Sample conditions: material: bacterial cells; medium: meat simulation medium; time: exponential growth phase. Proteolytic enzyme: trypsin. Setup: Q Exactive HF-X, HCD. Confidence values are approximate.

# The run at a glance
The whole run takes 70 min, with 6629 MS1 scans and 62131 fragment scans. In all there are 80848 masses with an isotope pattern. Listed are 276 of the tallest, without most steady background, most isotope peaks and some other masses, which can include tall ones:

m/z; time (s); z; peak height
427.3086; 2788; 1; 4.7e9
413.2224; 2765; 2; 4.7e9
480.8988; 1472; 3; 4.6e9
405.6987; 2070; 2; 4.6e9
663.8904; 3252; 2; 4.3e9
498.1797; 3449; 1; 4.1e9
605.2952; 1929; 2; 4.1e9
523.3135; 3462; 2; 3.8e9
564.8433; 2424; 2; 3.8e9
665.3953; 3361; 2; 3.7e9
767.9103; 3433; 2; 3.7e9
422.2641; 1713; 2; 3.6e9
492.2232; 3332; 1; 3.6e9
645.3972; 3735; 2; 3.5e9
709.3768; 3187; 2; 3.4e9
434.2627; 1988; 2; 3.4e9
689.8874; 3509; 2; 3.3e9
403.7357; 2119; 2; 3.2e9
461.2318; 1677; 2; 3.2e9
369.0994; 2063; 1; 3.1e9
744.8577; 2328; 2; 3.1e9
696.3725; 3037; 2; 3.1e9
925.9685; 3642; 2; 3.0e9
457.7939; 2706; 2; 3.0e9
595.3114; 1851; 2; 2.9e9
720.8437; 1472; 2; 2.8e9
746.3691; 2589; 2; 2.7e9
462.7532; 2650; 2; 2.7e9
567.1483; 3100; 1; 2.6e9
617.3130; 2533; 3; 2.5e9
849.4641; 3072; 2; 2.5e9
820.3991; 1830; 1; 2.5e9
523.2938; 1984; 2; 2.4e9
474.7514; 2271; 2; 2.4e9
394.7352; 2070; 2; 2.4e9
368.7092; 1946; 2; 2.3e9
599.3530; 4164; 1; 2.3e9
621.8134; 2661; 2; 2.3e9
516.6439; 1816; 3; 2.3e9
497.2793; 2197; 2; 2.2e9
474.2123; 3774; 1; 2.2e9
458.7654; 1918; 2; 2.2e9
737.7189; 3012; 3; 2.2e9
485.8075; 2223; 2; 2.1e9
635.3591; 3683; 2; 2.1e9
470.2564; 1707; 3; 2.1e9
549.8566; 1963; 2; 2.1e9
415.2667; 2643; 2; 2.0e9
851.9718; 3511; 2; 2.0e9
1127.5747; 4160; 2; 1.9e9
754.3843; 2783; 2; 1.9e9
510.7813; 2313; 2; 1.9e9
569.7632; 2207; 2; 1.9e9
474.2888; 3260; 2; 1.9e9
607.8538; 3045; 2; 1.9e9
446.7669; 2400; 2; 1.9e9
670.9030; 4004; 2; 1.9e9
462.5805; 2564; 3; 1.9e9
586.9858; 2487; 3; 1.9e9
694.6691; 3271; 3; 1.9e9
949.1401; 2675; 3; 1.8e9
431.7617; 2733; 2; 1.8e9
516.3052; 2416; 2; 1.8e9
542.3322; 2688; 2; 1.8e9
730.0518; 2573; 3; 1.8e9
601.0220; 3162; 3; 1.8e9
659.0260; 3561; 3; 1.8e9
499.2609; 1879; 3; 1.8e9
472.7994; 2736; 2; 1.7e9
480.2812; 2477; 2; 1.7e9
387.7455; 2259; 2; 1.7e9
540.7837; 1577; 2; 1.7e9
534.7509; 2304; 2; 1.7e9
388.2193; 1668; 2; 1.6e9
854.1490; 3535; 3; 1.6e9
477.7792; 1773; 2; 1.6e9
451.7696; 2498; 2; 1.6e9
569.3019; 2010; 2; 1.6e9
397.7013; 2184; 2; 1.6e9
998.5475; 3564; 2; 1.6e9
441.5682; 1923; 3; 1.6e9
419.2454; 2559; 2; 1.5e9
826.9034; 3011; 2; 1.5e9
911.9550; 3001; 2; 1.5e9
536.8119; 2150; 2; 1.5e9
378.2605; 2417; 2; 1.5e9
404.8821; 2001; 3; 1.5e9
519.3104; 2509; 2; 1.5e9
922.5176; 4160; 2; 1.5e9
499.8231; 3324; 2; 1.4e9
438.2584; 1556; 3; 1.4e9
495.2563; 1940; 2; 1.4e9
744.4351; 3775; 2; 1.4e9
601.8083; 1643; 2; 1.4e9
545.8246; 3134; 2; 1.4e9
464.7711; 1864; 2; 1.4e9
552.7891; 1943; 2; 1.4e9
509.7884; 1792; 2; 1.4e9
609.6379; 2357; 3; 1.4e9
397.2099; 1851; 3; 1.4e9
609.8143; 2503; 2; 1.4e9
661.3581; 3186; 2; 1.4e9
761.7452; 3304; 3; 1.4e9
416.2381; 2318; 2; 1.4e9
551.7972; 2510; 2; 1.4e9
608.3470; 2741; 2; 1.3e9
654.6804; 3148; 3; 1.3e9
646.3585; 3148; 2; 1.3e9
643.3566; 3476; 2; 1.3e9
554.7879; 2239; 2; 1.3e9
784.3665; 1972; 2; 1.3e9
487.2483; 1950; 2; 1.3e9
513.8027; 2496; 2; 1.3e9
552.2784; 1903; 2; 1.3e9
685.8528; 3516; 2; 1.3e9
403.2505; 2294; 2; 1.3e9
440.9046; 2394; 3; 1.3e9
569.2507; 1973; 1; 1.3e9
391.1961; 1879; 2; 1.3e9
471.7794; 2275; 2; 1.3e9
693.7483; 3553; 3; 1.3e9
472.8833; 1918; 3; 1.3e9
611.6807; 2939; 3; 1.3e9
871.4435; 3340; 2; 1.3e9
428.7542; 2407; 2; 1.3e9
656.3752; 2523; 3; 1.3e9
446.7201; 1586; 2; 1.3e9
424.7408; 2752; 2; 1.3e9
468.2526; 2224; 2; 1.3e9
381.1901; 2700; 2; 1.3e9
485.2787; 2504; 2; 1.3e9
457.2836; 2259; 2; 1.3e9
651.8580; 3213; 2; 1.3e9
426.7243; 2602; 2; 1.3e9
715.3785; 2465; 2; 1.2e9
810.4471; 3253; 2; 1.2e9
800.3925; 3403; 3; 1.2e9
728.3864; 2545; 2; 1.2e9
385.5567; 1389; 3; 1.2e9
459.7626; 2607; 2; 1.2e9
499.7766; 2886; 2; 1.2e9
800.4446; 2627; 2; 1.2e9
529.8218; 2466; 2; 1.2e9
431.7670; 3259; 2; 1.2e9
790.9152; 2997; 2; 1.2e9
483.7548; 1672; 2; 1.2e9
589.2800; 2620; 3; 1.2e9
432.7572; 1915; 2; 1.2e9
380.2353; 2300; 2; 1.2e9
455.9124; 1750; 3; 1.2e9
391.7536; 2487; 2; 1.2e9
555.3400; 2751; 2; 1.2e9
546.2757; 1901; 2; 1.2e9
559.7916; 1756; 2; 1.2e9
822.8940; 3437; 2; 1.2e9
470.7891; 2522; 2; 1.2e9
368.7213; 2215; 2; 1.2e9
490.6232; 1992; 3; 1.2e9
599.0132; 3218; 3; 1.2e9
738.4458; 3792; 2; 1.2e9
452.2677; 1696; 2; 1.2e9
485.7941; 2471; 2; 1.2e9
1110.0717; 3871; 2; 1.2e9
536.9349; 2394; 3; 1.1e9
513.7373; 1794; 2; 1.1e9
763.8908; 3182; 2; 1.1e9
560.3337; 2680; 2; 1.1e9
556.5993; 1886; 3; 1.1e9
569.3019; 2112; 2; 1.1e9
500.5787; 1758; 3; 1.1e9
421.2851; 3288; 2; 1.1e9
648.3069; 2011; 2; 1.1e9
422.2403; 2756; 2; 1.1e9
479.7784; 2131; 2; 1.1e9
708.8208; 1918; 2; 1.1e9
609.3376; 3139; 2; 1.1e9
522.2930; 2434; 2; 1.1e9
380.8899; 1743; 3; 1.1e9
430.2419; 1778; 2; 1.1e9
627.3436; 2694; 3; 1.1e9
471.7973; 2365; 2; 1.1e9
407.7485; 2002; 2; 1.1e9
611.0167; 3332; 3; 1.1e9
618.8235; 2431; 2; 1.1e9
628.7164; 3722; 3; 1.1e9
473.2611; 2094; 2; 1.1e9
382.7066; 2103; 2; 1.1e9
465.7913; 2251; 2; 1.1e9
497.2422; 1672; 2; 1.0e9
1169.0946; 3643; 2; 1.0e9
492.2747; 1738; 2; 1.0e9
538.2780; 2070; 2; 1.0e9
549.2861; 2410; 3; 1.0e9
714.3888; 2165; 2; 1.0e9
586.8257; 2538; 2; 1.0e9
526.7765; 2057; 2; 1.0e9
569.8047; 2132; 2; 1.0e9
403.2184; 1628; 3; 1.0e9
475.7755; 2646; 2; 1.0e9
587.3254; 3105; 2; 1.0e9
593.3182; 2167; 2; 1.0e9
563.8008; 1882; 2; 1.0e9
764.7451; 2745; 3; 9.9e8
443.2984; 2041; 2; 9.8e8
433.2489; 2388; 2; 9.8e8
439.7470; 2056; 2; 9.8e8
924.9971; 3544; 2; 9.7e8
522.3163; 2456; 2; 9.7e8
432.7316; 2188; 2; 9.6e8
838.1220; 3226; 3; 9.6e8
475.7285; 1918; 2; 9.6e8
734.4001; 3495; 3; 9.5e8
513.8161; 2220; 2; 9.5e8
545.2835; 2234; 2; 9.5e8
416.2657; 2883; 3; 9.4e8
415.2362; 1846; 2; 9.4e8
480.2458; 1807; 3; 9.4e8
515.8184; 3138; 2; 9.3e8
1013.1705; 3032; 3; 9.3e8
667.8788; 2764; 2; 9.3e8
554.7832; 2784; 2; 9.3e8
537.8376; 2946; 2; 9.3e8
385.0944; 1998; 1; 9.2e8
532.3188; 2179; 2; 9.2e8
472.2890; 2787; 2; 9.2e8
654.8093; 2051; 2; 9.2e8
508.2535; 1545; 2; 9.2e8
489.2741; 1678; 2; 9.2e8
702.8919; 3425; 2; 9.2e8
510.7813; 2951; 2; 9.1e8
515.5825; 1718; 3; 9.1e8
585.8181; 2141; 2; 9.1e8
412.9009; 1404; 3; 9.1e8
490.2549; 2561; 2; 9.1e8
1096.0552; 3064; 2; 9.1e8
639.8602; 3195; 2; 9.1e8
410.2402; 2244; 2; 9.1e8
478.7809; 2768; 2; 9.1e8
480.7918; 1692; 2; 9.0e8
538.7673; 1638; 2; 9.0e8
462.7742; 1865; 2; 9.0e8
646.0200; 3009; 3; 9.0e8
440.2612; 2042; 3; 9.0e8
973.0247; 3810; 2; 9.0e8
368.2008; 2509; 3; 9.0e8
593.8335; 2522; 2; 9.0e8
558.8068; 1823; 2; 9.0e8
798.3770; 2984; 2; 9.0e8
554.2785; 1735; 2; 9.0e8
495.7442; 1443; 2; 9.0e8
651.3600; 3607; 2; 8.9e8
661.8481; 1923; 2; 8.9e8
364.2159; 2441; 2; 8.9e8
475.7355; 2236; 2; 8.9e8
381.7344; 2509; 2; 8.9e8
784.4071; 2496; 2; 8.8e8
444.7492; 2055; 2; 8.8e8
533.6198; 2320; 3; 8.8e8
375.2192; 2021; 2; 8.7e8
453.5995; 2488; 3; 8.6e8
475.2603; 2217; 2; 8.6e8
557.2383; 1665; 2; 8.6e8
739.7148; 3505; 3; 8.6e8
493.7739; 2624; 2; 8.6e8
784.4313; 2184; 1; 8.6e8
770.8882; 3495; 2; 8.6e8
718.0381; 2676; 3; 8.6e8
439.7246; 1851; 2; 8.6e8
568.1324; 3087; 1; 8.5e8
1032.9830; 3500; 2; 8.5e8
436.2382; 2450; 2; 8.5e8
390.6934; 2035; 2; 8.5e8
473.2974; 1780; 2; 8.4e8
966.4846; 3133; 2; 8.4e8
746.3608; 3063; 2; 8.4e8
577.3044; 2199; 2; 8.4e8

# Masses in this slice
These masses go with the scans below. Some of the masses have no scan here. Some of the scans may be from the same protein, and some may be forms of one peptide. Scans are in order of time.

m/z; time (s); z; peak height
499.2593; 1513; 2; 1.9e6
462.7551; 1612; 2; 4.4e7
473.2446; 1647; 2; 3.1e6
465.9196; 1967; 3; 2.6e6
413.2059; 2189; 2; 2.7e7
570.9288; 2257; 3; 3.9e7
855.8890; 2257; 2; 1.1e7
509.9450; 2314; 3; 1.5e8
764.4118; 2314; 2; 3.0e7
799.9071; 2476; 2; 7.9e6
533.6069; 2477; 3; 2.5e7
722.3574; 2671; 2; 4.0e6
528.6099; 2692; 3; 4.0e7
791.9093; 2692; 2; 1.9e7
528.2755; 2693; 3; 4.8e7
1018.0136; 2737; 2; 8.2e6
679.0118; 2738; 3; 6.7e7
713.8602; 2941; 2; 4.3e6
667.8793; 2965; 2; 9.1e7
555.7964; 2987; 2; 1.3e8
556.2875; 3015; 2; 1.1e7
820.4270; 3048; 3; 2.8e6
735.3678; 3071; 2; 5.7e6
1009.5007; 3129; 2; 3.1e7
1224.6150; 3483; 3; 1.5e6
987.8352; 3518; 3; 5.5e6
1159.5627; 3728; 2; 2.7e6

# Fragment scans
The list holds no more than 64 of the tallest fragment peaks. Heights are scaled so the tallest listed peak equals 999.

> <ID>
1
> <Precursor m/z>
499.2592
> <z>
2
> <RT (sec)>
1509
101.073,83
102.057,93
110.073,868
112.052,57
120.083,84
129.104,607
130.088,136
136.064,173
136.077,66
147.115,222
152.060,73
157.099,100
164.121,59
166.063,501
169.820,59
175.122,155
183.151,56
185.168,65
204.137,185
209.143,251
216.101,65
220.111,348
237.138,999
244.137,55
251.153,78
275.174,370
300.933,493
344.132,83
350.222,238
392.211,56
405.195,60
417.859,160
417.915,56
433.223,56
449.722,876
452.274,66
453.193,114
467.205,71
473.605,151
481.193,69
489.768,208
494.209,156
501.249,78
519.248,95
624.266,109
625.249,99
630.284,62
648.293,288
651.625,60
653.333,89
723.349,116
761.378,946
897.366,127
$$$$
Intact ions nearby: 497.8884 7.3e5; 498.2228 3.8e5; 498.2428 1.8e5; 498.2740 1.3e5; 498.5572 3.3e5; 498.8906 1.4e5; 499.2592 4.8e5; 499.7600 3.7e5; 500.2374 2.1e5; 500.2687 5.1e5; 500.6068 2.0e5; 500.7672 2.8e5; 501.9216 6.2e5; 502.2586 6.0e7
Top hit: VHLEEDAGK, probability 99%
Ions assigned: 147.115 -> y(1) | 204.137 -> y(2) | 275.174 -> y(3) | 519.248 -> y(5) | 648.293 -> y(6) | 761.378 -> y(7) | 449.722 -> y(8)^2 | 237.138 -> b(2) | 350.222 -> b(3) | 129.104 -> y(1)-H2O | 130.088 -> y(1)-NH3 | 630.284 -> y(6)-H2O | 209.143 -> a(2) | 251.153 -> int(HL) | 102.057 -> E immonium | 110.073 -> H immonium

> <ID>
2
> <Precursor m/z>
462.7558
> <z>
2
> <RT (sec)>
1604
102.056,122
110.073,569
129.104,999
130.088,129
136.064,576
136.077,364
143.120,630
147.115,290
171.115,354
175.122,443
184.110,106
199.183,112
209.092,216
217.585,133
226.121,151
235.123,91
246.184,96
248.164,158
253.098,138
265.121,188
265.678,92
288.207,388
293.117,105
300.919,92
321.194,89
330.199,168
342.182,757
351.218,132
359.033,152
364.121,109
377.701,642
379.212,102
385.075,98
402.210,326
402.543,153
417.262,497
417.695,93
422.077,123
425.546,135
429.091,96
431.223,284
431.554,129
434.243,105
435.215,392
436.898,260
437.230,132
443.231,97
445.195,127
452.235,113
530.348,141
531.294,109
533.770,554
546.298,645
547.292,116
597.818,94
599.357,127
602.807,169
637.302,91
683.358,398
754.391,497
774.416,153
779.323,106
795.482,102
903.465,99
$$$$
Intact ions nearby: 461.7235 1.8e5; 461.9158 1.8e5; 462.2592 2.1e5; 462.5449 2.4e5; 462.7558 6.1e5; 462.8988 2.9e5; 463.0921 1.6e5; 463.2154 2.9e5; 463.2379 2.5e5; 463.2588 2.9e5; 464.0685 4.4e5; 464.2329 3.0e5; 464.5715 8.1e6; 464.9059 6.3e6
Top hit: GLAHEEIR, probability 99%
Ions assigned: 175.122 -> y(1) | 288.207 -> y(2) | 546.298 -> y(4) | 683.358 -> y(5) | 342.182 -> y(5)^2 | 754.391 -> y(6) | 377.701 -> y(6)^2 | 434.243 -> y(7)^2 | 171.115 -> b(2) | 379.212 -> b(4) | 637.302 -> b(6) | 143.120 -> a(2) | 351.218 -> a(4) | 102.056 -> E immonium | 110.073 -> H immonium

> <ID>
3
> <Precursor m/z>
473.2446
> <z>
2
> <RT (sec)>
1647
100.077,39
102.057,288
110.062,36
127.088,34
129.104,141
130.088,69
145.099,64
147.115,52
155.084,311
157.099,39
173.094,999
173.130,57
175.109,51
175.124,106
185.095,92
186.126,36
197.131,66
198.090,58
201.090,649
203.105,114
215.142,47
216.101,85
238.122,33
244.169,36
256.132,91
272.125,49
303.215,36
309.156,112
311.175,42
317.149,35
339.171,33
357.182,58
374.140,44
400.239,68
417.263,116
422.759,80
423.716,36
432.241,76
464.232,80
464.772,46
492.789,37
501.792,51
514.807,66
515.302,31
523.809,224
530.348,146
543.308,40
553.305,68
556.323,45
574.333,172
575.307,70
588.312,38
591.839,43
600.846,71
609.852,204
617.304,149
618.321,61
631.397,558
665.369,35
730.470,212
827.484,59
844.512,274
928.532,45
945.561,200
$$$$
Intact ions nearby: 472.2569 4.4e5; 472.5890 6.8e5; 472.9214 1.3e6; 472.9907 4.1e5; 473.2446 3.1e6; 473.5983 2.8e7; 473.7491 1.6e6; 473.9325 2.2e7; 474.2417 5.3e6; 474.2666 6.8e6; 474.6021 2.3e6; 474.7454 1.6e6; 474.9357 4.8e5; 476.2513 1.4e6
Top hit: QSIPEM[Oxidation]PK, probability 90%
Ions assigned: 147.115 -> y(1) | 244.169 -> y(2) | 617.304 -> y(5) | 309.156 -> y(5)^2 | 216.101 -> b(2) | 129.104 -> y(1)-H2O | 130.088 -> y(1)-NH3 | 553.305 -> y(5)-CH4SO | 357.182 -> y(6)-NH3^2 | 198.090 -> b(2)-H2O | 311.175 -> b(3)-H2O | 102.057 -> E immonium

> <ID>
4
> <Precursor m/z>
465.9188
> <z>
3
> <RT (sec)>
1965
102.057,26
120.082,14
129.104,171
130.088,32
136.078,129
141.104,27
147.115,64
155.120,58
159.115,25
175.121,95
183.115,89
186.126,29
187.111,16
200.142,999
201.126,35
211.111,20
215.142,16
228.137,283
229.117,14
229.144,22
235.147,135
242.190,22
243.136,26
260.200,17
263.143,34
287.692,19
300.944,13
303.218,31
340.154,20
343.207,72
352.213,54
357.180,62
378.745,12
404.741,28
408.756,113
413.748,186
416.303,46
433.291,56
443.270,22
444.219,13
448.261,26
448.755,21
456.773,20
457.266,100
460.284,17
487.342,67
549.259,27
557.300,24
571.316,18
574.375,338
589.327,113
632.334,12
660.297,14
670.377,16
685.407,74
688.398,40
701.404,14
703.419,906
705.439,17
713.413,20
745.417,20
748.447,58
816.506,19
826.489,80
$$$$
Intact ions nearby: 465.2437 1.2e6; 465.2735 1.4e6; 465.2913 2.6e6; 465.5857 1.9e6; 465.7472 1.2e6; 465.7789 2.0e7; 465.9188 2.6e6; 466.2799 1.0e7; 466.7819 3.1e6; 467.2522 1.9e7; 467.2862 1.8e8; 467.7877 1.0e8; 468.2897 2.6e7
Top hit: unknown

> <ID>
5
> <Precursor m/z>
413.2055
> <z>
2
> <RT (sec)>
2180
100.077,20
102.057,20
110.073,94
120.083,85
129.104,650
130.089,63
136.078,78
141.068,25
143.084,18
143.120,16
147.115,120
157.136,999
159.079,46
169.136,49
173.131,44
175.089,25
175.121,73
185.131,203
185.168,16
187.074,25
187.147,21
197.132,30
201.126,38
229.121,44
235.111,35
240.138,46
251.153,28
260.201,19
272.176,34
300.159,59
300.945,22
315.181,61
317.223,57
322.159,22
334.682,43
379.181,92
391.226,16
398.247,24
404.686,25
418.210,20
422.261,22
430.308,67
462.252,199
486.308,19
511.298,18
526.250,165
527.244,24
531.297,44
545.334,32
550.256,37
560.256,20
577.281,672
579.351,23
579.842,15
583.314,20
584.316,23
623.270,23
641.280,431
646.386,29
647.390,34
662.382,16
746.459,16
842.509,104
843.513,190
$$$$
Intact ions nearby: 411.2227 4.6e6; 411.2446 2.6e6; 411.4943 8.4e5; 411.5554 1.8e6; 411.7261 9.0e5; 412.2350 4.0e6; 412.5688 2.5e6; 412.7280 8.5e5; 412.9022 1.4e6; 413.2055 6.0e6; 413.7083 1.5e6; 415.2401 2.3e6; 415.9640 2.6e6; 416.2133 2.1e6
Top hit: AIDFGM[Oxidation]R, probability 99%
Ions assigned: 175.121 -> y(1) | 322.159 -> y(2) | 379.181 -> y(3) | 526.250 -> y(4) | 641.280 -> y(5) | 185.131 -> b(2) | 300.159 -> b(3) | 315.181 -> y(3)-CH4SO | 462.252 -> y(4)-CH4SO | 577.281 -> y(5)-CH4SO | 623.270 -> y(5)-H2O | 157.136 -> a(2) | 120.083 -> F immonium

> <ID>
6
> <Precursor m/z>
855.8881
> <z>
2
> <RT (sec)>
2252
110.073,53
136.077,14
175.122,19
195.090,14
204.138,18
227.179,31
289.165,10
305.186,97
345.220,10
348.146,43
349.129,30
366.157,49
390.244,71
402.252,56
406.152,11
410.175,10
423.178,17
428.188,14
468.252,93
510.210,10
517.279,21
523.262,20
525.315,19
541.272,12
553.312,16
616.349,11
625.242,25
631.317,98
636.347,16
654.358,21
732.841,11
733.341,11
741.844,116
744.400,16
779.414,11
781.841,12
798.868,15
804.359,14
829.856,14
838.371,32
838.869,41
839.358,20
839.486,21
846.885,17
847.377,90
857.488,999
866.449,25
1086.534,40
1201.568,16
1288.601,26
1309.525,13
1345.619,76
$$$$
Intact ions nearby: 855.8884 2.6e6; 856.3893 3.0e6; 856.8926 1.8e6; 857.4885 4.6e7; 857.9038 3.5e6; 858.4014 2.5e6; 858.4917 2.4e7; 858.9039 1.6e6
Top hit: NNHGSDGYSYVDLNR, probability 99%
Ions assigned: 175.122 -> y(1) | 289.165 -> y(2) | 402.252 -> y(3) | 517.279 -> y(4) | 616.349 -> y(5) | 779.414 -> y(6) | 866.449 -> y(7) | 1086.534 -> y(9) | 1201.568 -> y(10) | 1288.601 -> y(11) | 1345.619 -> y(12) | 741.844 -> y(13)^2 | 798.868 -> y(14)^2 | 366.157 -> b(3) | 423.178 -> b(4) | 510.210 -> b(5) | 625.242 -> b(6) | 1309.525 -> b(12) | 732.841 -> y(13)-H2O^2 | 348.146 -> b(3)-H2O | 349.129 -> b(3)-NH3 | 406.152 -> b(4)-NH3 | 846.885 -> precursor-H2O^2 | 847.377 -> precursor-NH3^2 | 110.073 -> H immonium | 136.077 -> Y immonium | 733.341 -> y(13)-H2O^2 isotope

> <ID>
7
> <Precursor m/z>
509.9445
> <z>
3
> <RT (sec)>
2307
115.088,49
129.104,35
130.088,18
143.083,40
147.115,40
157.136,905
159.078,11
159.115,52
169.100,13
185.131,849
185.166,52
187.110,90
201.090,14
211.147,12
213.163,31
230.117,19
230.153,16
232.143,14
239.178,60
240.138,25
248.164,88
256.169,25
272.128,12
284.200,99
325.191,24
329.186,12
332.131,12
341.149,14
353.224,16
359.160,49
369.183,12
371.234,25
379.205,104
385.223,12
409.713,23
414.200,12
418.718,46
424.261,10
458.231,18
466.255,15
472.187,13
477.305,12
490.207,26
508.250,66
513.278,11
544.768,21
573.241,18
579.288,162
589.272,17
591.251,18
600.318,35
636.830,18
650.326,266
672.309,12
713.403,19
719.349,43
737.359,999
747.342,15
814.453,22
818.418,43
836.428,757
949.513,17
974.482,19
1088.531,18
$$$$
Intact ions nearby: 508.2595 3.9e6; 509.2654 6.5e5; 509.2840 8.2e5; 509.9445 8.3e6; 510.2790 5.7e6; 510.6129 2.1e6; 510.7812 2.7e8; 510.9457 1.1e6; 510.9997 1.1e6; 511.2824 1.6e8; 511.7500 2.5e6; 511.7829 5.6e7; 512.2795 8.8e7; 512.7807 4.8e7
Top hit: AALALNC[Carbamidomethyl]TISQHTK, probability 90%
Ions assigned: 147.115 -> y(1) | 248.164 -> y(2) | 385.223 -> y(3) | 600.318 -> y(5) | 713.403 -> y(6) | 814.453 -> y(7) | 974.482 -> y(8) | 1088.531 -> y(9) | 544.768 -> y(9)^2 | 636.830 -> y(11)^2 | 143.083 -> b(2) | 256.169 -> b(3) | 129.104 -> y(1)-H2O | 130.088 -> y(1)-NH3 | 230.153 -> y(2)-H2O | 115.088 -> a(2)
Probably mixed in: ALVSAAEMTK [z=2] - 185.131 -> b(2) | 284.200 -> b(3) | 371.234 -> b(4) | 379.205 -> y(3) | 508.250 -> y(4) | 579.288 -> y(5) | 650.326 -> y(6) | 737.359 -> y(7) | 836.428 -> y(8) | 949.513 -> y(9)

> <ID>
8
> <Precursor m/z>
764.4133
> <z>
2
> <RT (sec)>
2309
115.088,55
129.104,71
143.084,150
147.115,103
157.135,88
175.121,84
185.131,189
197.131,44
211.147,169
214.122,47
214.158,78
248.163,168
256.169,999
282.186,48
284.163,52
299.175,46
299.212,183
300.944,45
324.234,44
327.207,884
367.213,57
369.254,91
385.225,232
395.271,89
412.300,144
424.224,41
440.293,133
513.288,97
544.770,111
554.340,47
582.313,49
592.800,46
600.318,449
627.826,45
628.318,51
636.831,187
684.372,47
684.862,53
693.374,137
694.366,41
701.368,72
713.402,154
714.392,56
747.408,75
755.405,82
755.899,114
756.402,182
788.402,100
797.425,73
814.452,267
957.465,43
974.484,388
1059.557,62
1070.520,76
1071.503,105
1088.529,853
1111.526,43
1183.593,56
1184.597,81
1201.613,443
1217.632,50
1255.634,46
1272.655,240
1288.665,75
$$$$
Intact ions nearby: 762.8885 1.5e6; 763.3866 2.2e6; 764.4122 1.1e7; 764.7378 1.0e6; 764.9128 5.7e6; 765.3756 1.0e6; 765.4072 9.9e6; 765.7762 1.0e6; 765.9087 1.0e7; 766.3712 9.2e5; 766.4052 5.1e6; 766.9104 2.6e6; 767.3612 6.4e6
The same neutral mass as scan 7, at another charge and at about the same time. Recurring here: scan 7's y(3), y(5), y(6), y(7), y(8), y(9), y(9)^2 and y(11)^2.
Top hit: AALALNC[Carbamidomethyl]TISQHTK, probability 99%
Ions assigned: 147.115 -> y(1) | 248.163 -> y(2) | 385.225 -> y(3) | 513.288 -> y(4) | 600.318 -> y(5) | 713.402 -> y(6) | 814.452 -> y(7) | 974.484 -> y(8) | 1088.529 -> y(9) | 544.770 -> y(9)^2 | 1201.613 -> y(10) | 1272.655 -> y(11) | 636.831 -> y(11)^2 | 693.374 -> y(12)^2 | 143.084 -> b(2) | 256.169 -> b(3) | 327.207 -> b(4) | 440.293 -> b(5) | 554.340 -> b(6) | 129.104 -> y(1)-H2O | 367.213 -> y(3)-H2O | 582.313 -> y(5)-H2O | 797.425 -> y(7)-NH3 | 957.465 -> y(8)-NH3 | 1070.520 -> y(9)-H2O | 1071.503 -> y(9)-NH3 | 1184.597 -> y(10)-NH3 | 592.800 -> y(10)-NH3^2 | 1255.634 -> y(11)-NH3 | 627.826 -> y(11)-H2O^2 | 628.318 -> y(11)-NH3^2 | 684.372 -> y(12)-H2O^2 | 684.862 -> y(12)-NH3^2 | 115.088 -> a(2) | 299.212 -> a(4) | 412.300 -> a(5) | 755.405 -> precursor-H2O^2 | 755.899 -> precursor-NH3^2 | 157.135 -> int(AL-CO) | 185.131 -> int(AL) | 299.175 -> int(ALN) | 369.254 -> int(ALAL) | 756.402 -> precursor-NH3^2 isotope

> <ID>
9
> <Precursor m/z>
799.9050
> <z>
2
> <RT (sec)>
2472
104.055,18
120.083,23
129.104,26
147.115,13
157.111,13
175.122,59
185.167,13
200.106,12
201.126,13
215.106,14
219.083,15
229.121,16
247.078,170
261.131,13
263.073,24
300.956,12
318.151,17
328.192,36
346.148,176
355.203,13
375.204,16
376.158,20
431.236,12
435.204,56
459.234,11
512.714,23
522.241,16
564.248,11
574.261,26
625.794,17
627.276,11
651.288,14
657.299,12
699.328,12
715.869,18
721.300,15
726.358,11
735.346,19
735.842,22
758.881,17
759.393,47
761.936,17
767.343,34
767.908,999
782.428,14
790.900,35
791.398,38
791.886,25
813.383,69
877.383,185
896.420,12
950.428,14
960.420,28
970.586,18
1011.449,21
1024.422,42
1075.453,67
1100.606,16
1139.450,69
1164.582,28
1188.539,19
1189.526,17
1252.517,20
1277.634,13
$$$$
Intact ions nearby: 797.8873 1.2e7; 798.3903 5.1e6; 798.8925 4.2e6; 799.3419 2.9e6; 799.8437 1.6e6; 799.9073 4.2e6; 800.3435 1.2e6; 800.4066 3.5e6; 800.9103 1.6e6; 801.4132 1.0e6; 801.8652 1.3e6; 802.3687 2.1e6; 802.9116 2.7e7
Top hit: RYDEVTGETILM[Oxidation]R, probability 90%
Ions assigned: 175.122 -> y(1) | 1164.582 -> y(10) | 435.204 -> b(3) | 564.248 -> b(4) | 950.428 -> b(8) | 1277.634 -> b(11) | 157.111 -> y(1)-H2O | 1100.606 -> y(10)-CH4SO | 574.261 -> b(10)-NH3^2 | 767.908 -> precursor-CH4SO^2 | 790.900 -> precursor-H2O^2 | 791.398 -> precursor-NH3^2 | 104.055 -> M immonium

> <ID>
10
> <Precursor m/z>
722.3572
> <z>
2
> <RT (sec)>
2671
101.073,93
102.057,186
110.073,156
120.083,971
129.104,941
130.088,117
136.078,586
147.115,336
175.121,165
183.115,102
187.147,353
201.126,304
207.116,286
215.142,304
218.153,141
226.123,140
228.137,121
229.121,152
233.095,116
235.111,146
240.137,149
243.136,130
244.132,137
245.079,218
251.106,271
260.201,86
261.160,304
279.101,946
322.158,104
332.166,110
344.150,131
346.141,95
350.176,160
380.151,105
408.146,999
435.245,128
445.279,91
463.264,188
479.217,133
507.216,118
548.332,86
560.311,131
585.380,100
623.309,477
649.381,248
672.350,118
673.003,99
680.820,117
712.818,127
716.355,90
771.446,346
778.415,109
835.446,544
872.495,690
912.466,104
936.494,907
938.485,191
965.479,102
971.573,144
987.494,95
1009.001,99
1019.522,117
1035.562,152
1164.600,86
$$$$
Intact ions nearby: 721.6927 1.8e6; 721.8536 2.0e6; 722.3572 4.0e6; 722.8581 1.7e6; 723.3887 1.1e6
Top hit: YDEVTGETILM[Oxidation]R at M+1, probability 99%
Ions assigned: 175.121 -> y(1) | 322.158 -> y(2) | 435.245 -> y(3) | 548.332 -> y(4) | 649.381 -> y(5) | 835.446 -> y(7) | 936.494 -> y(8) | 1035.562 -> y(9) | 1164.600 -> y(10) | 279.101 -> b(2) | 408.146 -> b(3) | 507.216 -> b(4) | 585.380 -> y(5)-CH4SO | 771.446 -> y(7)-CH4SO | 872.495 -> y(8)-CH4SO | 251.106 -> a(2) | 380.151 -> a(3) | 479.217 -> a(4) | 344.150 -> int(DEV) | 102.057 -> E immonium | 136.078 -> Y immonium

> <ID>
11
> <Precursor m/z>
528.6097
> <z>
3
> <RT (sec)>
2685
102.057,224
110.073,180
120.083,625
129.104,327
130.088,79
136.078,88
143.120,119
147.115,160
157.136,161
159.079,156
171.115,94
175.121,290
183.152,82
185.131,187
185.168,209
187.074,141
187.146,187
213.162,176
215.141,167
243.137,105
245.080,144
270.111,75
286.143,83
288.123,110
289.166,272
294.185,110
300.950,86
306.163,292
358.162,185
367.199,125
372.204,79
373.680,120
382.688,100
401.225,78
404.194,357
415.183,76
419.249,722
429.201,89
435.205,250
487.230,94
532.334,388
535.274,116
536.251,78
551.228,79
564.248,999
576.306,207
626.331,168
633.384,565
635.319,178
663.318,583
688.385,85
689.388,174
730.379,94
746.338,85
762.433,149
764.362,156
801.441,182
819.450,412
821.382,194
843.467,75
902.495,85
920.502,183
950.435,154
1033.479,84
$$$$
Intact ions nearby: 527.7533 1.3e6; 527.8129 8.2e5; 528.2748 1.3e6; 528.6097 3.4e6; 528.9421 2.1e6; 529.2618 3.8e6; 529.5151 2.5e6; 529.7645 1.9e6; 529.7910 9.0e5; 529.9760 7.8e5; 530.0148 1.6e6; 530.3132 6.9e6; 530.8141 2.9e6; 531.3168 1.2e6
Top hit: RYDEVTGETILMR at M+1, probability 99%
Ions assigned: 175.121 -> y(1) | 306.163 -> y(2) | 419.249 -> y(3) | 532.334 -> y(4) | 633.384 -> y(5) | 762.433 -> y(6) | 819.450 -> y(7) | 920.502 -> y(8) | 435.205 -> b(3) | 564.248 -> b(4) | 663.318 -> b(5) | 764.362 -> b(6) | 382.688 -> b(6)^2 | 821.382 -> b(7) | 950.435 -> b(8) | 801.441 -> y(7)-H2O | 401.225 -> y(7)-H2O^2 | 902.495 -> y(8)-H2O | 373.680 -> b(6)-H2O^2 | 1033.479 -> b(9)-H2O | 536.251 -> a(4) | 635.319 -> a(5) | 159.079 -> int(TG) | 187.074 -> int(GE) | 187.146 -> int(TI-CO) | 215.141 -> int(TI) | 245.080 -> int(DE) | 270.111 -> int(TGE-H2O) | 288.123 -> int(TGE) | 102.057 -> E immonium | 136.078 -> Y immonium

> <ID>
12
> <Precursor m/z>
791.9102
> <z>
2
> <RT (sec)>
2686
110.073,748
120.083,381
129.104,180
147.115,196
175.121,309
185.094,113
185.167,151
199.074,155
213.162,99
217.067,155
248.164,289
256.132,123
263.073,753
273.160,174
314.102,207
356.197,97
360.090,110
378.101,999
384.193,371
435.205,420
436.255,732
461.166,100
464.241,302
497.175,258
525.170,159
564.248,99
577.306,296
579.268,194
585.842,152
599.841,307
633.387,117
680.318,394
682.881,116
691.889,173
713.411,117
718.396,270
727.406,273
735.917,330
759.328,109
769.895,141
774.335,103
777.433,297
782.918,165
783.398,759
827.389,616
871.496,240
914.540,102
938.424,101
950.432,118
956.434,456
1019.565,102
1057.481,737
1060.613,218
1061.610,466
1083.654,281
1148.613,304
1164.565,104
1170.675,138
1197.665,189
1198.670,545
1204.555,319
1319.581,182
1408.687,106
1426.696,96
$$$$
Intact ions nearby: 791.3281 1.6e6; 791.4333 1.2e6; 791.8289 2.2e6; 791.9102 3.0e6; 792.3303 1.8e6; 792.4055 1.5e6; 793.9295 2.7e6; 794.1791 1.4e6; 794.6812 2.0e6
Against scan 9, the neutral mass is about 15.99 Da lighter. Shared peaks include scan 9's b(3), b(4), b(8) and y(1). Moved by the same mass: scan 9's y(10) to 1148.613.
Top hit: RYDEVTGETILMR, probability 90%
Ions assigned: 175.121 -> y(1) | 633.387 -> y(5) | 1019.565 -> y(9) | 1148.613 -> y(10) | 1426.696 -> y(12) | 435.205 -> b(3) | 564.248 -> b(4) | 950.432 -> b(8) | 1164.565 -> b(10) | 1408.687 -> b(12) | 783.398 -> precursor-NH3^2
Probably mixed in: M[Oxidation]DDFTEFTDSETK [z=2] - 147.115 -> y(1) | 248.164 -> y(2) | 263.073 -> b(2) | 378.101 -> b(3) | 464.241 -> y(4) | 525.170 -> b(4) | 579.268 -> y(5) | 680.318 -> y(6) | 827.389 -> y(7) | 956.434 -> y(8) | 1057.481 -> y(9) | 1204.555 -> y(10) | 1319.581 -> y(11)

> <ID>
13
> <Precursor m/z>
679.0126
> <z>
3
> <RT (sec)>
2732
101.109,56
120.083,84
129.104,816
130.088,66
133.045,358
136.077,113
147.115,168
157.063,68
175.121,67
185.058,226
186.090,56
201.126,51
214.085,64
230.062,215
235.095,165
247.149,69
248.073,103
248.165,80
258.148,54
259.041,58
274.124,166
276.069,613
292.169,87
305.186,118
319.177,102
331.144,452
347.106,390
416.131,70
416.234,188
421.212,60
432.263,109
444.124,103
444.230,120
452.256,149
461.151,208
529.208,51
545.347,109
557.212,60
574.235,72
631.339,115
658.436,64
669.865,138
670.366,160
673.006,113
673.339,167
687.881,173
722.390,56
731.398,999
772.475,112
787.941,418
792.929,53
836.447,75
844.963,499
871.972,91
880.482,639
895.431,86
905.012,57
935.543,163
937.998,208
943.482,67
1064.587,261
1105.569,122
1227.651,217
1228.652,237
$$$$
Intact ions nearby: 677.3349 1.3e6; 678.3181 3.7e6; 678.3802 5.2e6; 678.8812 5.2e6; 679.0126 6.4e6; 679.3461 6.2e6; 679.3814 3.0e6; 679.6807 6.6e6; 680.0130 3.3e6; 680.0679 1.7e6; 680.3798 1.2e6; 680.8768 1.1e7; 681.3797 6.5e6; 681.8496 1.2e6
Top hit: C[Carbamidomethyl]DANISLRPIGQEEFGTK, probability 99%
Ions assigned: 147.115 -> y(1) | 248.165 -> y(2) | 305.186 -> y(3) | 452.256 -> y(4) | 895.431 -> y(8) | 1105.569 -> y(10) | 631.339 -> y(11)^2 | 687.881 -> y(12)^2 | 731.398 -> y(13)^2 | 787.941 -> y(14)^2 | 844.963 -> y(15)^2 | 880.482 -> y(16)^2 | 937.998 -> y(17)^2 | 276.069 -> b(2) | 347.106 -> b(3) | 461.151 -> b(4) | 574.235 -> b(5) | 129.104 -> y(1)-H2O | 130.088 -> y(1)-NH3 | 722.390 -> y(13)-H2O^2 | 836.447 -> y(15)-NH3^2 | 871.972 -> y(16)-NH3^2 | 444.124 -> b(4)-NH3 | 557.212 -> b(5)-NH3 | 133.045 -> a(1) | 248.073 -> a(2) | 673.006 -> precursor-H2O^3 | 673.339 -> precursor-NH3^3 | 186.090 -> int(AN) | 201.126 -> int(IS) | 101.109 -> K immonium | 120.083 -> F immonium

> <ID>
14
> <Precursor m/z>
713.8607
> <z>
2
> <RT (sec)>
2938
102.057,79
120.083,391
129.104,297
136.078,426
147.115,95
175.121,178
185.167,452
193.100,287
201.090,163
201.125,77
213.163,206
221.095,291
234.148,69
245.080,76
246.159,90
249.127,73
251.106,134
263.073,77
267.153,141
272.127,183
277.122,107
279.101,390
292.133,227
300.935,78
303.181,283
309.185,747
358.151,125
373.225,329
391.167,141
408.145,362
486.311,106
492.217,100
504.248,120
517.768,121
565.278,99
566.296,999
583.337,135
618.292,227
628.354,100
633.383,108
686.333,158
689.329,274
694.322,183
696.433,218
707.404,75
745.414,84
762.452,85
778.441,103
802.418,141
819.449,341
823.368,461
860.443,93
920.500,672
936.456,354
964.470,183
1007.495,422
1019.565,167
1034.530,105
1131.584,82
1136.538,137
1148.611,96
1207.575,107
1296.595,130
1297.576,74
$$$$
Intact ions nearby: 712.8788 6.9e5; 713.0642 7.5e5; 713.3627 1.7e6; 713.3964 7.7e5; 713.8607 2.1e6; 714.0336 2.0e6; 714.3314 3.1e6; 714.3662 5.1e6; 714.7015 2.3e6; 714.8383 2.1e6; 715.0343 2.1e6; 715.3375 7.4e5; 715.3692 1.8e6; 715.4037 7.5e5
Relative to scan 12, the neutral mass is about 156.10 Da lighter. Recurring here: that scan's y(1), y(5), y(9) and y(10). Moved by the same mass: that scan's b(3) to 279.101 (b(2) here), b(4) to 408.145 (b(3) here).
Top hit: YDEVTGETILMR, probability 99%
Ions assigned: 175.121 -> y(1) | 633.383 -> y(5) | 819.449 -> y(7) | 920.500 -> y(8) | 1019.565 -> y(9) | 1148.611 -> y(10) | 279.101 -> b(2) | 408.145 -> b(3) | 802.418 -> y(7)-NH3 | 1131.584 -> y(10)-NH3 | 566.296 -> y(10)-NH3^2 | 251.106 -> a(2) | 102.057 -> E immonium | 136.078 -> Y immonium
Probably mixed in: GYAEAIEEFDQR [z=2] - 221.095 -> b(2) | 292.133 -> b(3) | 303.181 -> y(2) | 492.217 -> b(5) | 565.278 -> y(4) | 694.322 -> y(5) | 823.368 -> y(6) | 936.456 -> y(7) | 1007.495 -> y(8) | 1136.538 -> y(9) | 1207.575 -> y(10)

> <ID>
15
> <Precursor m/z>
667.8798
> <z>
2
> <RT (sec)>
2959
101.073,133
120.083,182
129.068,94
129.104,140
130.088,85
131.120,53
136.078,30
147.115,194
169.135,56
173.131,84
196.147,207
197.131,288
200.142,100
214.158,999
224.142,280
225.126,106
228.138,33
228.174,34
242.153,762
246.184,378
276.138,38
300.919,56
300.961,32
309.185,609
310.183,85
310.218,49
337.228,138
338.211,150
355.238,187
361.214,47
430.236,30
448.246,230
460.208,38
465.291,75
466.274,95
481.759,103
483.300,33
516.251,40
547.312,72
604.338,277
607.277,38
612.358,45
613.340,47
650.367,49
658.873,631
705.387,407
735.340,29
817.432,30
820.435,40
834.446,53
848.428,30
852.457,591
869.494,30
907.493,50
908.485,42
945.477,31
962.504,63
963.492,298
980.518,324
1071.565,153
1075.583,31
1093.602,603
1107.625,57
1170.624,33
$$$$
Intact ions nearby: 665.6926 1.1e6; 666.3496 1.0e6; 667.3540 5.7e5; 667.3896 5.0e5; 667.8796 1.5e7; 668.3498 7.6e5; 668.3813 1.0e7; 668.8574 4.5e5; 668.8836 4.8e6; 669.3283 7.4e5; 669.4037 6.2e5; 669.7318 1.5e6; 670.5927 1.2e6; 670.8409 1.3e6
Top hit: QIIQFTGVSDVK, probability 99%
Ions assigned: 147.115 -> y(1) | 246.184 -> y(2) | 361.214 -> y(3) | 448.246 -> y(4) | 547.312 -> y(5) | 604.338 -> y(6) | 705.387 -> y(7) | 852.457 -> y(8) | 980.518 -> y(9) | 1093.602 -> y(10) | 242.153 -> b(2) | 355.238 -> b(3) | 483.300 -> b(4) | 129.104 -> y(1)-H2O | 130.088 -> y(1)-NH3 | 228.174 -> y(2)-H2O | 430.236 -> y(4)-H2O | 834.446 -> y(8)-H2O | 962.504 -> y(9)-H2O | 963.492 -> y(9)-NH3 | 481.759 -> y(9)-H2O^2 | 1075.583 -> y(10)-H2O | 224.142 -> b(2)-H2O | 225.126 -> b(2)-NH3 | 337.228 -> b(3)-H2O | 338.211 -> b(3)-NH3 | 465.291 -> b(4)-H2O | 466.274 -> b(4)-NH3 | 612.358 -> b(5)-H2O | 613.340 -> b(5)-NH3 | 869.494 -> b(8)-H2O | 1071.565 -> b(10)-H2O | 1170.624 -> b(11)-H2O | 101.073 -> a(1) | 214.158 -> a(2) | 658.873 -> precursor-H2O^2 | 276.138 -> int(QF) | 120.083 -> F immonium

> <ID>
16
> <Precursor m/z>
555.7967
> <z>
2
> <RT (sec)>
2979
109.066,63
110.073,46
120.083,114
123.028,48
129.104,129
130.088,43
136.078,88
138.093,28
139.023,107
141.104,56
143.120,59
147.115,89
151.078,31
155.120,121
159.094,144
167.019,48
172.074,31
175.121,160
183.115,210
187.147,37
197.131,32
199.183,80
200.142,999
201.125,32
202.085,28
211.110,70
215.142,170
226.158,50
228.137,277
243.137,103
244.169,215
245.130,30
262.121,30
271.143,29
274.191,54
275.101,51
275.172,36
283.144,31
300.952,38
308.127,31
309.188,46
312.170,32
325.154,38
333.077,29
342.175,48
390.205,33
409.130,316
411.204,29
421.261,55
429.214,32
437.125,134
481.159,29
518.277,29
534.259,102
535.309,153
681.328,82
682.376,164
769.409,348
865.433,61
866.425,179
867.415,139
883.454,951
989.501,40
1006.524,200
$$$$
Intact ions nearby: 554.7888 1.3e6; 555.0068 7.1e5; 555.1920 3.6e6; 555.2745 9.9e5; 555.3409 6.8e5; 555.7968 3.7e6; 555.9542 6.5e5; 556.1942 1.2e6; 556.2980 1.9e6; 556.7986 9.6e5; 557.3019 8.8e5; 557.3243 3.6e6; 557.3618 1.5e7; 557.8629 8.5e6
Top hit: NLNSFNFVR, probability 99%
Ions assigned: 175.121 -> y(1) | 274.191 -> y(2) | 421.261 -> y(3) | 535.309 -> y(4) | 682.376 -> y(5) | 769.409 -> y(6) | 883.454 -> y(7) | 228.137 -> b(2) | 429.214 -> b(4) | 518.277 -> y(4)-NH3 | 866.425 -> y(7)-NH3 | 211.110 -> b(2)-NH3 | 325.154 -> b(3)-NH3 | 411.204 -> b(4)-H2O | 200.142 -> a(2) | 202.085 -> int(NS) | 262.121 -> int(FN) | 120.083 -> F immonium

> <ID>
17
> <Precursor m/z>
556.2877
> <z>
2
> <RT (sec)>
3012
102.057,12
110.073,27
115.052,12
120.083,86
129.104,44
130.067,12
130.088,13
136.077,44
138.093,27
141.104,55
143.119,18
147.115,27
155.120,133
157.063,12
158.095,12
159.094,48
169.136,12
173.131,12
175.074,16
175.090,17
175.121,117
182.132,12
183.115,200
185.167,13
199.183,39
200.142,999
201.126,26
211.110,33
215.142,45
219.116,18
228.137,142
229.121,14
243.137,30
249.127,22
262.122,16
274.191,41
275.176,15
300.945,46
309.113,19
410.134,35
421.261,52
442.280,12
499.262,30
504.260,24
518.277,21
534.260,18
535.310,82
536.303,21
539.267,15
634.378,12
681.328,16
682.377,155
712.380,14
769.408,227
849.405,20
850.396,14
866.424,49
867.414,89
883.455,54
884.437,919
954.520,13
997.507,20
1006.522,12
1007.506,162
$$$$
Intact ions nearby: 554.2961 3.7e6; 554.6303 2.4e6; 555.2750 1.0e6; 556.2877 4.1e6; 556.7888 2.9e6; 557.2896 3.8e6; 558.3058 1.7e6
Relative to scan 16, the neutral mass is about 0.98 Da heavier. The peaks in common include that scan's b(2), y(1), y(2), y(3), y(4), y(5) and y(6). Moved by the same mass: scan 16's y(7) to 884.437.
Top hit: NLN[Deamidated]SFNFVR, probability 99%
Ions assigned: 175.121 -> y(1) | 274.191 -> y(2) | 421.261 -> y(3) | 535.310 -> y(4) | 682.377 -> y(5) | 769.408 -> y(6) | 884.437 -> y(7) | 499.262 -> y(8)^2 | 228.137 -> b(2) | 158.095 -> y(1)-NH3 | 518.277 -> y(4)-NH3 | 866.424 -> y(7)-H2O | 867.414 -> y(7)-NH3 | 211.110 -> b(2)-NH3 | 200.142 -> a(2) | 201.126 -> int(LN[Deamidated]-CO) | 229.121 -> int(LN[Deamidated]) | 262.122 -> int(FN) | 120.083 -> F immonium

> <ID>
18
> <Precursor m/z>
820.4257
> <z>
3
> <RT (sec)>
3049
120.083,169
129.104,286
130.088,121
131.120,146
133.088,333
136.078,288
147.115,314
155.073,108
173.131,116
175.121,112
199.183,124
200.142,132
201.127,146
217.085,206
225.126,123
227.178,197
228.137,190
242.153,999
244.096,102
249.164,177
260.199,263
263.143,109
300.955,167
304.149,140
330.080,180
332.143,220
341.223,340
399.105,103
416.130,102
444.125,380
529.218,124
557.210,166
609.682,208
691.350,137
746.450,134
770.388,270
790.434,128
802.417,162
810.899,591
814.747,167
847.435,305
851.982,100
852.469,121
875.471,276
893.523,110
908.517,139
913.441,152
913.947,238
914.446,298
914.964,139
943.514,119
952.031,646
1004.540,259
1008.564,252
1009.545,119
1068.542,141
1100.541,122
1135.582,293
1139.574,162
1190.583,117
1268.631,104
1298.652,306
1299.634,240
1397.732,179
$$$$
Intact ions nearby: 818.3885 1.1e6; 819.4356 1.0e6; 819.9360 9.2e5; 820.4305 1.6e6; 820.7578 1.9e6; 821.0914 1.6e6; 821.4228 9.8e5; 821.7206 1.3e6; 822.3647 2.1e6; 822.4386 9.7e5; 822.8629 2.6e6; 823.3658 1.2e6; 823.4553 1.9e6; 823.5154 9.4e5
Top hit: C[Carbamidomethyl]DAN[Ammonia-loss]ISLRPIGQEEFGTKAELK, probability 25%; alternatively another sequence or form, probability 75%
Ions assigned: 147.115 -> y(1) | 260.199 -> y(2) | 746.450 -> y(7) | 893.523 -> y(8) | 908.517 -> y(16)^2 | 952.031 -> y(17)^2 | 1008.564 -> y(18)^2 | 444.125 -> b(4) | 557.210 -> b(5) | 913.441 -> b(8) | 1100.541 -> b(20)^2 | 129.104 -> y(1)-H2O | 130.088 -> y(1)-NH3 | 943.514 -> y(17)-NH3^2 | 416.130 -> a(4) | 529.218 -> a(5) | 814.747 -> precursor-NH3^3 | 120.083 -> F immonium

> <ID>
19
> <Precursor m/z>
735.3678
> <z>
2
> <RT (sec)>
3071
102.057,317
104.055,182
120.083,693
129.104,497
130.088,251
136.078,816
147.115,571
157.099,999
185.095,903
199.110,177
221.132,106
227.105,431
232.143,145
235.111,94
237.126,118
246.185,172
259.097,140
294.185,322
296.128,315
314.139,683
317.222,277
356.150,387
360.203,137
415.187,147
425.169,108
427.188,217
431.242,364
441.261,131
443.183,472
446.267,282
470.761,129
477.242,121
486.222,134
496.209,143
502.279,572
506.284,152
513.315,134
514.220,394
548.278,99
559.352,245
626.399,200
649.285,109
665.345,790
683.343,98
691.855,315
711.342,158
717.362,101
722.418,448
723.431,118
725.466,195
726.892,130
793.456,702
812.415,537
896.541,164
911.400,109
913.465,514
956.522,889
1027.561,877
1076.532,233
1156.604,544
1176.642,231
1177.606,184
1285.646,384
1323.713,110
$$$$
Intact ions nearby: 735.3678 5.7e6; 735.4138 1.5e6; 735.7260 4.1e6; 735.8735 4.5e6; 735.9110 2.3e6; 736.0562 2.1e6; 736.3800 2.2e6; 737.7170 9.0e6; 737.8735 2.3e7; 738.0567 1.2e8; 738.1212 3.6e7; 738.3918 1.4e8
Top hit: SPEEAYAYLEAVK, probability 90%
Ions assigned: 147.115 -> y(1) | 246.185 -> y(2) | 317.222 -> y(3) | 446.267 -> y(4) | 559.352 -> y(5) | 722.418 -> y(6) | 793.456 -> y(7) | 956.522 -> y(8) | 1027.561 -> y(9) | 1156.604 -> y(10) | 1285.646 -> y(11) | 691.855 -> y(12)^2 | 185.095 -> b(2) | 314.139 -> b(3) | 443.183 -> b(4) | 514.220 -> b(5) | 129.104 -> y(1)-H2O | 130.088 -> y(1)-NH3 | 683.343 -> y(12)-NH3^2 | 296.128 -> b(3)-H2O | 425.169 -> b(4)-H2O | 496.209 -> b(5)-H2O | 157.099 -> a(2) | 415.187 -> a(4) | 486.222 -> a(5) | 199.110 -> int(PE-CO) | 227.105 -> int(PE) | 235.111 -> int(AY) | 259.097 -> int(EE) | 356.150 -> int(PEE) | 427.188 -> int(PEEA) | 477.242 -> int(AYLE) | 102.057 -> E immonium | 136.078 -> Y immonium
Probably mixed in: VADKVLVGGGMTYTFYAAQGR [z=3] - 232.143 -> y(2) | 360.203 -> y(3) | 431.242 -> y(4) | 502.279 -> y(5) | 626.399 -> b(6) | 665.345 -> y(6) | 725.466 -> b(7) | 812.415 -> y(7) | 913.465 -> y(8) | 1076.532 -> y(9)

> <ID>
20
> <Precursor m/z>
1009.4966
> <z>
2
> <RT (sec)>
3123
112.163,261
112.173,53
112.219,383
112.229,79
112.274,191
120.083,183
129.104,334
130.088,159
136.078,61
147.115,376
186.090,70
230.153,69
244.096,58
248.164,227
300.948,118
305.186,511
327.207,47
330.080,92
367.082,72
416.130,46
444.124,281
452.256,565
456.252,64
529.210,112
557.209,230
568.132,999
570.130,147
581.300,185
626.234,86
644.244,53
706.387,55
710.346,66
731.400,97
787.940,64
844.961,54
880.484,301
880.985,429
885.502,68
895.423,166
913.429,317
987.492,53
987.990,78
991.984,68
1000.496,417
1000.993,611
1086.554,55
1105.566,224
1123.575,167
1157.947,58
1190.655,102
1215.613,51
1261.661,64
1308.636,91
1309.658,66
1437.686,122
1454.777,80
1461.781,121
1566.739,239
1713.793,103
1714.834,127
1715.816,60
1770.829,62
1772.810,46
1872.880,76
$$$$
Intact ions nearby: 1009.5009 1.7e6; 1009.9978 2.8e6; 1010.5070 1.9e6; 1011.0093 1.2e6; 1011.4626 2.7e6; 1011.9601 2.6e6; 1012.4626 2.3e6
Relative to scan 13, this peptide measures about 17.04 Da lighter. The peaks in common include that scan's y(3), y(4), y(8), y(10), y(13)^2, y(14)^2, y(15)^2 and y(16)^2. Moved by the same mass: that scan's b(4) to 444.124, b(5) to 557.209.
Top hit: C[Pyro-carbamidomethyl]DANISLRPIGQEEFGTK, probability 75%; alternatively another sequence or form, probability 25%
Ions assigned: 147.115 -> y(1) | 248.164 -> y(2) | 305.186 -> y(3) | 452.256 -> y(4) | 581.300 -> y(5) | 710.346 -> y(6) | 895.423 -> y(8) | 1105.566 -> y(10) | 1261.661 -> y(11) | 1461.781 -> y(13) | 731.400 -> y(13)^2 | 787.940 -> y(14)^2 | 844.961 -> y(15)^2 | 880.484 -> y(16)^2 | 330.080 -> b(3) | 444.124 -> b(4) | 557.209 -> b(5) | 644.244 -> b(6) | 913.429 -> b(8) | 1123.575 -> b(10) | 1308.636 -> b(12) | 1437.686 -> b(13) | 1566.739 -> b(14) | 1713.793 -> b(15) | 1770.829 -> b(16) | 129.104 -> y(1)-H2O | 130.088 -> y(1)-NH3 | 230.153 -> y(2)-H2O | 626.234 -> b(6)-H2O | 416.130 -> a(4) | 1000.496 -> precursor-H2O^2 | 1000.993 -> precursor-NH3^2 | 186.090 -> int(AN) | 120.083 -> F immonium | 880.985 -> y(16)^2 isotope

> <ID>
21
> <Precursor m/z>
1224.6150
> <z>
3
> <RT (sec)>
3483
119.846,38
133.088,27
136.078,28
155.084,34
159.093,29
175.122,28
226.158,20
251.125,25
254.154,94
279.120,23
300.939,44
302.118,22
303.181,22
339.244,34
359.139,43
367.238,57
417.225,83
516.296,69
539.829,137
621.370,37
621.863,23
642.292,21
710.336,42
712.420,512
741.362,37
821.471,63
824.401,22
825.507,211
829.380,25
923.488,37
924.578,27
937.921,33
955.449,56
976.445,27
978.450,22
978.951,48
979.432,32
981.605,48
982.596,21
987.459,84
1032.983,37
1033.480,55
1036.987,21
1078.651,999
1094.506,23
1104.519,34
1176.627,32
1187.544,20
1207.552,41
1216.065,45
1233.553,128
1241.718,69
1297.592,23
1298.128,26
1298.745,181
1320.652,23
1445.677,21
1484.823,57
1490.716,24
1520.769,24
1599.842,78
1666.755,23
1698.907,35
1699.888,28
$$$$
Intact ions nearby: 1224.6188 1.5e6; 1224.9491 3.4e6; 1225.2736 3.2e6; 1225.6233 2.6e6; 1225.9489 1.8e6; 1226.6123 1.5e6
Top hit: MFSSAPAHFGAEPNTNTNVVDWGYPGVLPVVNQR, probability 99%
Ions assigned: 175.122 -> y(1) | 303.181 -> y(2) | 417.225 -> y(3) | 516.296 -> y(4) | 712.420 -> y(6) | 825.507 -> y(7) | 924.578 -> y(8) | 981.605 -> y(9) | 1078.651 -> y(10) | 539.829 -> y(10)^2 | 1241.718 -> y(11) | 1298.745 -> y(12) | 1484.823 -> y(13) | 1599.842 -> y(14) | 1698.907 -> y(15) | 279.120 -> b(2) | 829.380 -> b(8) | 976.445 -> b(9) | 1033.480 -> b(10) | 1104.519 -> b(11) | 1233.553 -> b(12) | 937.921 -> b(18)^2 | 987.459 -> b(19)^2 | 1036.987 -> b(20)^2 | 1094.506 -> b(21)^2 | 1187.544 -> b(22)^2 | 1216.065 -> b(23)^2 | 1297.592 -> b(24)^2 | 978.450 -> b(19)-H2O^2 | 978.951 -> b(19)-NH3^2 | 1207.552 -> b(23)-NH3^2 | 251.125 -> a(2) | 155.084 -> int(PG) | 254.154 -> int(PGV) | 302.118 -> int(DW) | 359.139 -> int(DWG) | 367.238 -> int(PGVL) | 642.292 -> int(PNTNTN) | 136.078 -> Y immonium | 159.093 -> W immonium

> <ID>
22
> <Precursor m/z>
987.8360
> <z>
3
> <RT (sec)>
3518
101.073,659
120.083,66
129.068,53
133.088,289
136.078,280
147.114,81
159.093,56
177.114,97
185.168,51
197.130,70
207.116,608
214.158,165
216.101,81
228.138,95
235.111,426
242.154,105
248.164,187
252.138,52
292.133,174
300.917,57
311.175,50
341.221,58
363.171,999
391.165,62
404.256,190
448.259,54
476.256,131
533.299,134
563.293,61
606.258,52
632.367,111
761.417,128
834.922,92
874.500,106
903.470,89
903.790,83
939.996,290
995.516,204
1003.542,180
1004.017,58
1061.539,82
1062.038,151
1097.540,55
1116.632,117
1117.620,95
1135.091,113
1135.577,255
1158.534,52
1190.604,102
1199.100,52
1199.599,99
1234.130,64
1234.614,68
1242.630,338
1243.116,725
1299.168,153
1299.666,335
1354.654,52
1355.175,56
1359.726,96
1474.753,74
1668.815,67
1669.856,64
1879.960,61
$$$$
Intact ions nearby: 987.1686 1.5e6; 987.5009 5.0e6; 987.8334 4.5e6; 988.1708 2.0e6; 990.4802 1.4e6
Top hit: AYQISQFDQPIGHDGWIEIEVEGVTK at M+2, probability 95%
Ions assigned: 147.114 -> y(1) | 248.164 -> y(2) | 404.256 -> y(4) | 533.299 -> y(5) | 632.367 -> y(6) | 761.417 -> y(7) | 874.500 -> y(8) | 1003.542 -> y(9) | 1116.632 -> y(10) | 1359.726 -> y(12) | 1474.753 -> y(13) | 1668.815 -> y(15) | 834.922 -> y(15)^2 | 939.996 -> y(17)^2 | 1004.017 -> y(18)^2 | 1061.539 -> y(19)^2 | 1135.091 -> y(20)^2 | 1199.100 -> y(21)^2 | 1242.630 -> y(22)^2 | 1299.168 -> y(23)^2 | 235.111 -> b(2) | 363.171 -> b(3) | 476.256 -> b(4) | 563.293 -> b(5) | 995.516 -> y(18)-NH3^2 | 1190.604 -> y(21)-NH3^2 | 1234.130 -> y(22)-NH3^2 | 207.116 -> a(2) | 448.259 -> a(4) | 214.158 -> int(QI-CO) | 216.101 -> int(SQ) | 242.154 -> int(QI) | 292.133 -> int(YQ) | 391.165 -> int(QFD) | 101.073 -> Q immonium | 120.083 -> F immonium | 136.078 -> Y immonium | 159.093 -> W immonium | 1062.038 -> y(19)^2 isotope | 1199.599 -> y(21)^2 isotope | 1299.666 -> y(23)^2 isotope

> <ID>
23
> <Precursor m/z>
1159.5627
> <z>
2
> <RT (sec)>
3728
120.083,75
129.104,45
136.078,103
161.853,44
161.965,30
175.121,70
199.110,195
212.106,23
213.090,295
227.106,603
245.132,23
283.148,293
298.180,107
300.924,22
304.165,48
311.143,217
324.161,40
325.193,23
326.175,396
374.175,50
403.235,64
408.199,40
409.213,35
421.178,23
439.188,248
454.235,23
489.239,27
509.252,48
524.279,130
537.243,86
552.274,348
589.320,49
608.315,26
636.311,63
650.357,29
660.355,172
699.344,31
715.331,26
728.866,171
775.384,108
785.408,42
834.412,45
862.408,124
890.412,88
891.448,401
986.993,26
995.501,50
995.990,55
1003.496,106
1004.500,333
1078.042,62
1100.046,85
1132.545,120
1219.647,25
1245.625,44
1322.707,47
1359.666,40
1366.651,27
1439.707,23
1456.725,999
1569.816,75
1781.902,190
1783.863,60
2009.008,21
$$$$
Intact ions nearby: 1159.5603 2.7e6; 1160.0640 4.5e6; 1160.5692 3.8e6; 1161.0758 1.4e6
Top hit: YFPEPDIPNLEIDDAWVER, probability 90%
Ions assigned: 175.121 -> y(1) | 304.165 -> y(2) | 403.235 -> y(3) | 589.320 -> y(4) | 660.355 -> y(5) | 775.384 -> y(6) | 890.412 -> y(7) | 1003.496 -> y(8) | 1132.545 -> y(9) | 1245.625 -> y(10) | 1359.666 -> y(11) | 1456.725 -> y(12) | 728.866 -> y(12)^2 | 1569.816 -> y(13) | 785.408 -> y(13)^2 | 1781.902 -> y(15) | 891.448 -> y(15)^2 | 1004.500 -> y(17)^2 | 1078.042 -> y(18)^2 | 311.143 -> b(2) | 408.199 -> b(3) | 537.243 -> b(4) | 862.408 -> b(7) | 1439.707 -> y(12)-NH3 | 834.412 -> y(14)-NH3^2 | 995.501 -> y(17)-H2O^2 | 995.990 -> y(17)-NH3^2 | 283.148 -> a(2) | 199.110 -> int(PE-CO) | 212.106 -> int(PN) | 213.090 -> int(PD) | 227.106 -> int(PE) | 245.132 -> int(FP) | 324.161 -> int(PEP) | 325.193 -> int(IPN) | 326.175 -> int(PDI) | 374.175 -> int(FPE) | 439.188 -> int(PEPD) | 454.235 -> int(PNLE) | 552.274 -> int(PEPDI) | 650.357 -> int(PDIPNL) | 120.083 -> F immonium | 136.078 -> Y immonium

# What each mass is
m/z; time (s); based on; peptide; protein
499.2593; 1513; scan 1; VHLEEDAGK; gatB
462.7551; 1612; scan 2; GLAHEEIR; gatB
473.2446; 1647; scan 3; QSIPEM[Oxidation]PK; gatB
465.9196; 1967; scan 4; unknown; -
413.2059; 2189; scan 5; AIDFGM[Oxidation]R; gatB
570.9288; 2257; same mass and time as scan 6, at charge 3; NNHGSDGYSYVDLNR; gatB
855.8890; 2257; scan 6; NNHGSDGYSYVDLNR; gatB
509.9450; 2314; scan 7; AALALNC[Carbamidomethyl]TISQHTK; gatB
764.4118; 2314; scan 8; AALALNC[Carbamidomethyl]TISQHTK; gatB
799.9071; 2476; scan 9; RYDEVTGETILM[Oxidation]R; gatB
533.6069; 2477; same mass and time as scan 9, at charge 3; RYDEVTGETILM[Oxidation]R; gatB
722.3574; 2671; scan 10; YDEVTGETILM[Oxidation]R at M+1; gatB
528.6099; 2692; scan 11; RYDEVTGETILMR at M+1; gatB
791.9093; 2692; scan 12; RYDEVTGETILMR; gatB
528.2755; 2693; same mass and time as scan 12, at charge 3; RYDEVTGETILMR; gatB
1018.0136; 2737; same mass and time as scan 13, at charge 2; C[Carbamidomethyl]DANISLRPIGQEEFGTK; gatB
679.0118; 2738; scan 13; C[Carbamidomethyl]DANISLRPIGQEEFGTK; gatB
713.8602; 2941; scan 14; YDEVTGETILMR; gatB
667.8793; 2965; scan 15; QIIQFTGVSDVK; gatB
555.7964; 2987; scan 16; NLNSFNFVR; gatB
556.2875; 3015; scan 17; NLN[Deamidated]SFNFVR; gatB
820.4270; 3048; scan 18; C[Carbamidomethyl]DAN[Ammonia-loss]ISLRPIGQEEFGTKAELK (only a guess); gatB, if the peptide is right
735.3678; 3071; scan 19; SPEEAYAYLEAVK; gatB
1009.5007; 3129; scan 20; C[Pyro-carbamidomethyl]DANISLRPIGQEEFGTK (uncertain); gatB, if the peptide is right
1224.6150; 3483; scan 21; MFSSAPAHFGAEPNTNTNVVDWGYPGVLPVVNQR; gatB
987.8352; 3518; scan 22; AYQISQFDQPIGHDGWIEIEVEGVTK at M+2; gatB
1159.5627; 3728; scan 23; YFPEPDIPNLEIDDAWVER; gatB

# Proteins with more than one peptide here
- Scans 1, 2, 3, 5, 6, 7, 8, 9, 10, 11, 12, 13, 14, 15, 16, 17, 19, 21, 22 and 23: 15 peptides of Aspartyl/glutamyl-tRNA(Asn/Gln) amidotransferase subunit B (gatB, A0AAW9JTS0). These scans cover residues 21-75, 89-114, 121-144, 160-184, 192-209, 214-222, 224-231, 248-260, 270-288 and 291-298 of its 476 residues. Scans 18 and 20 may belong here too.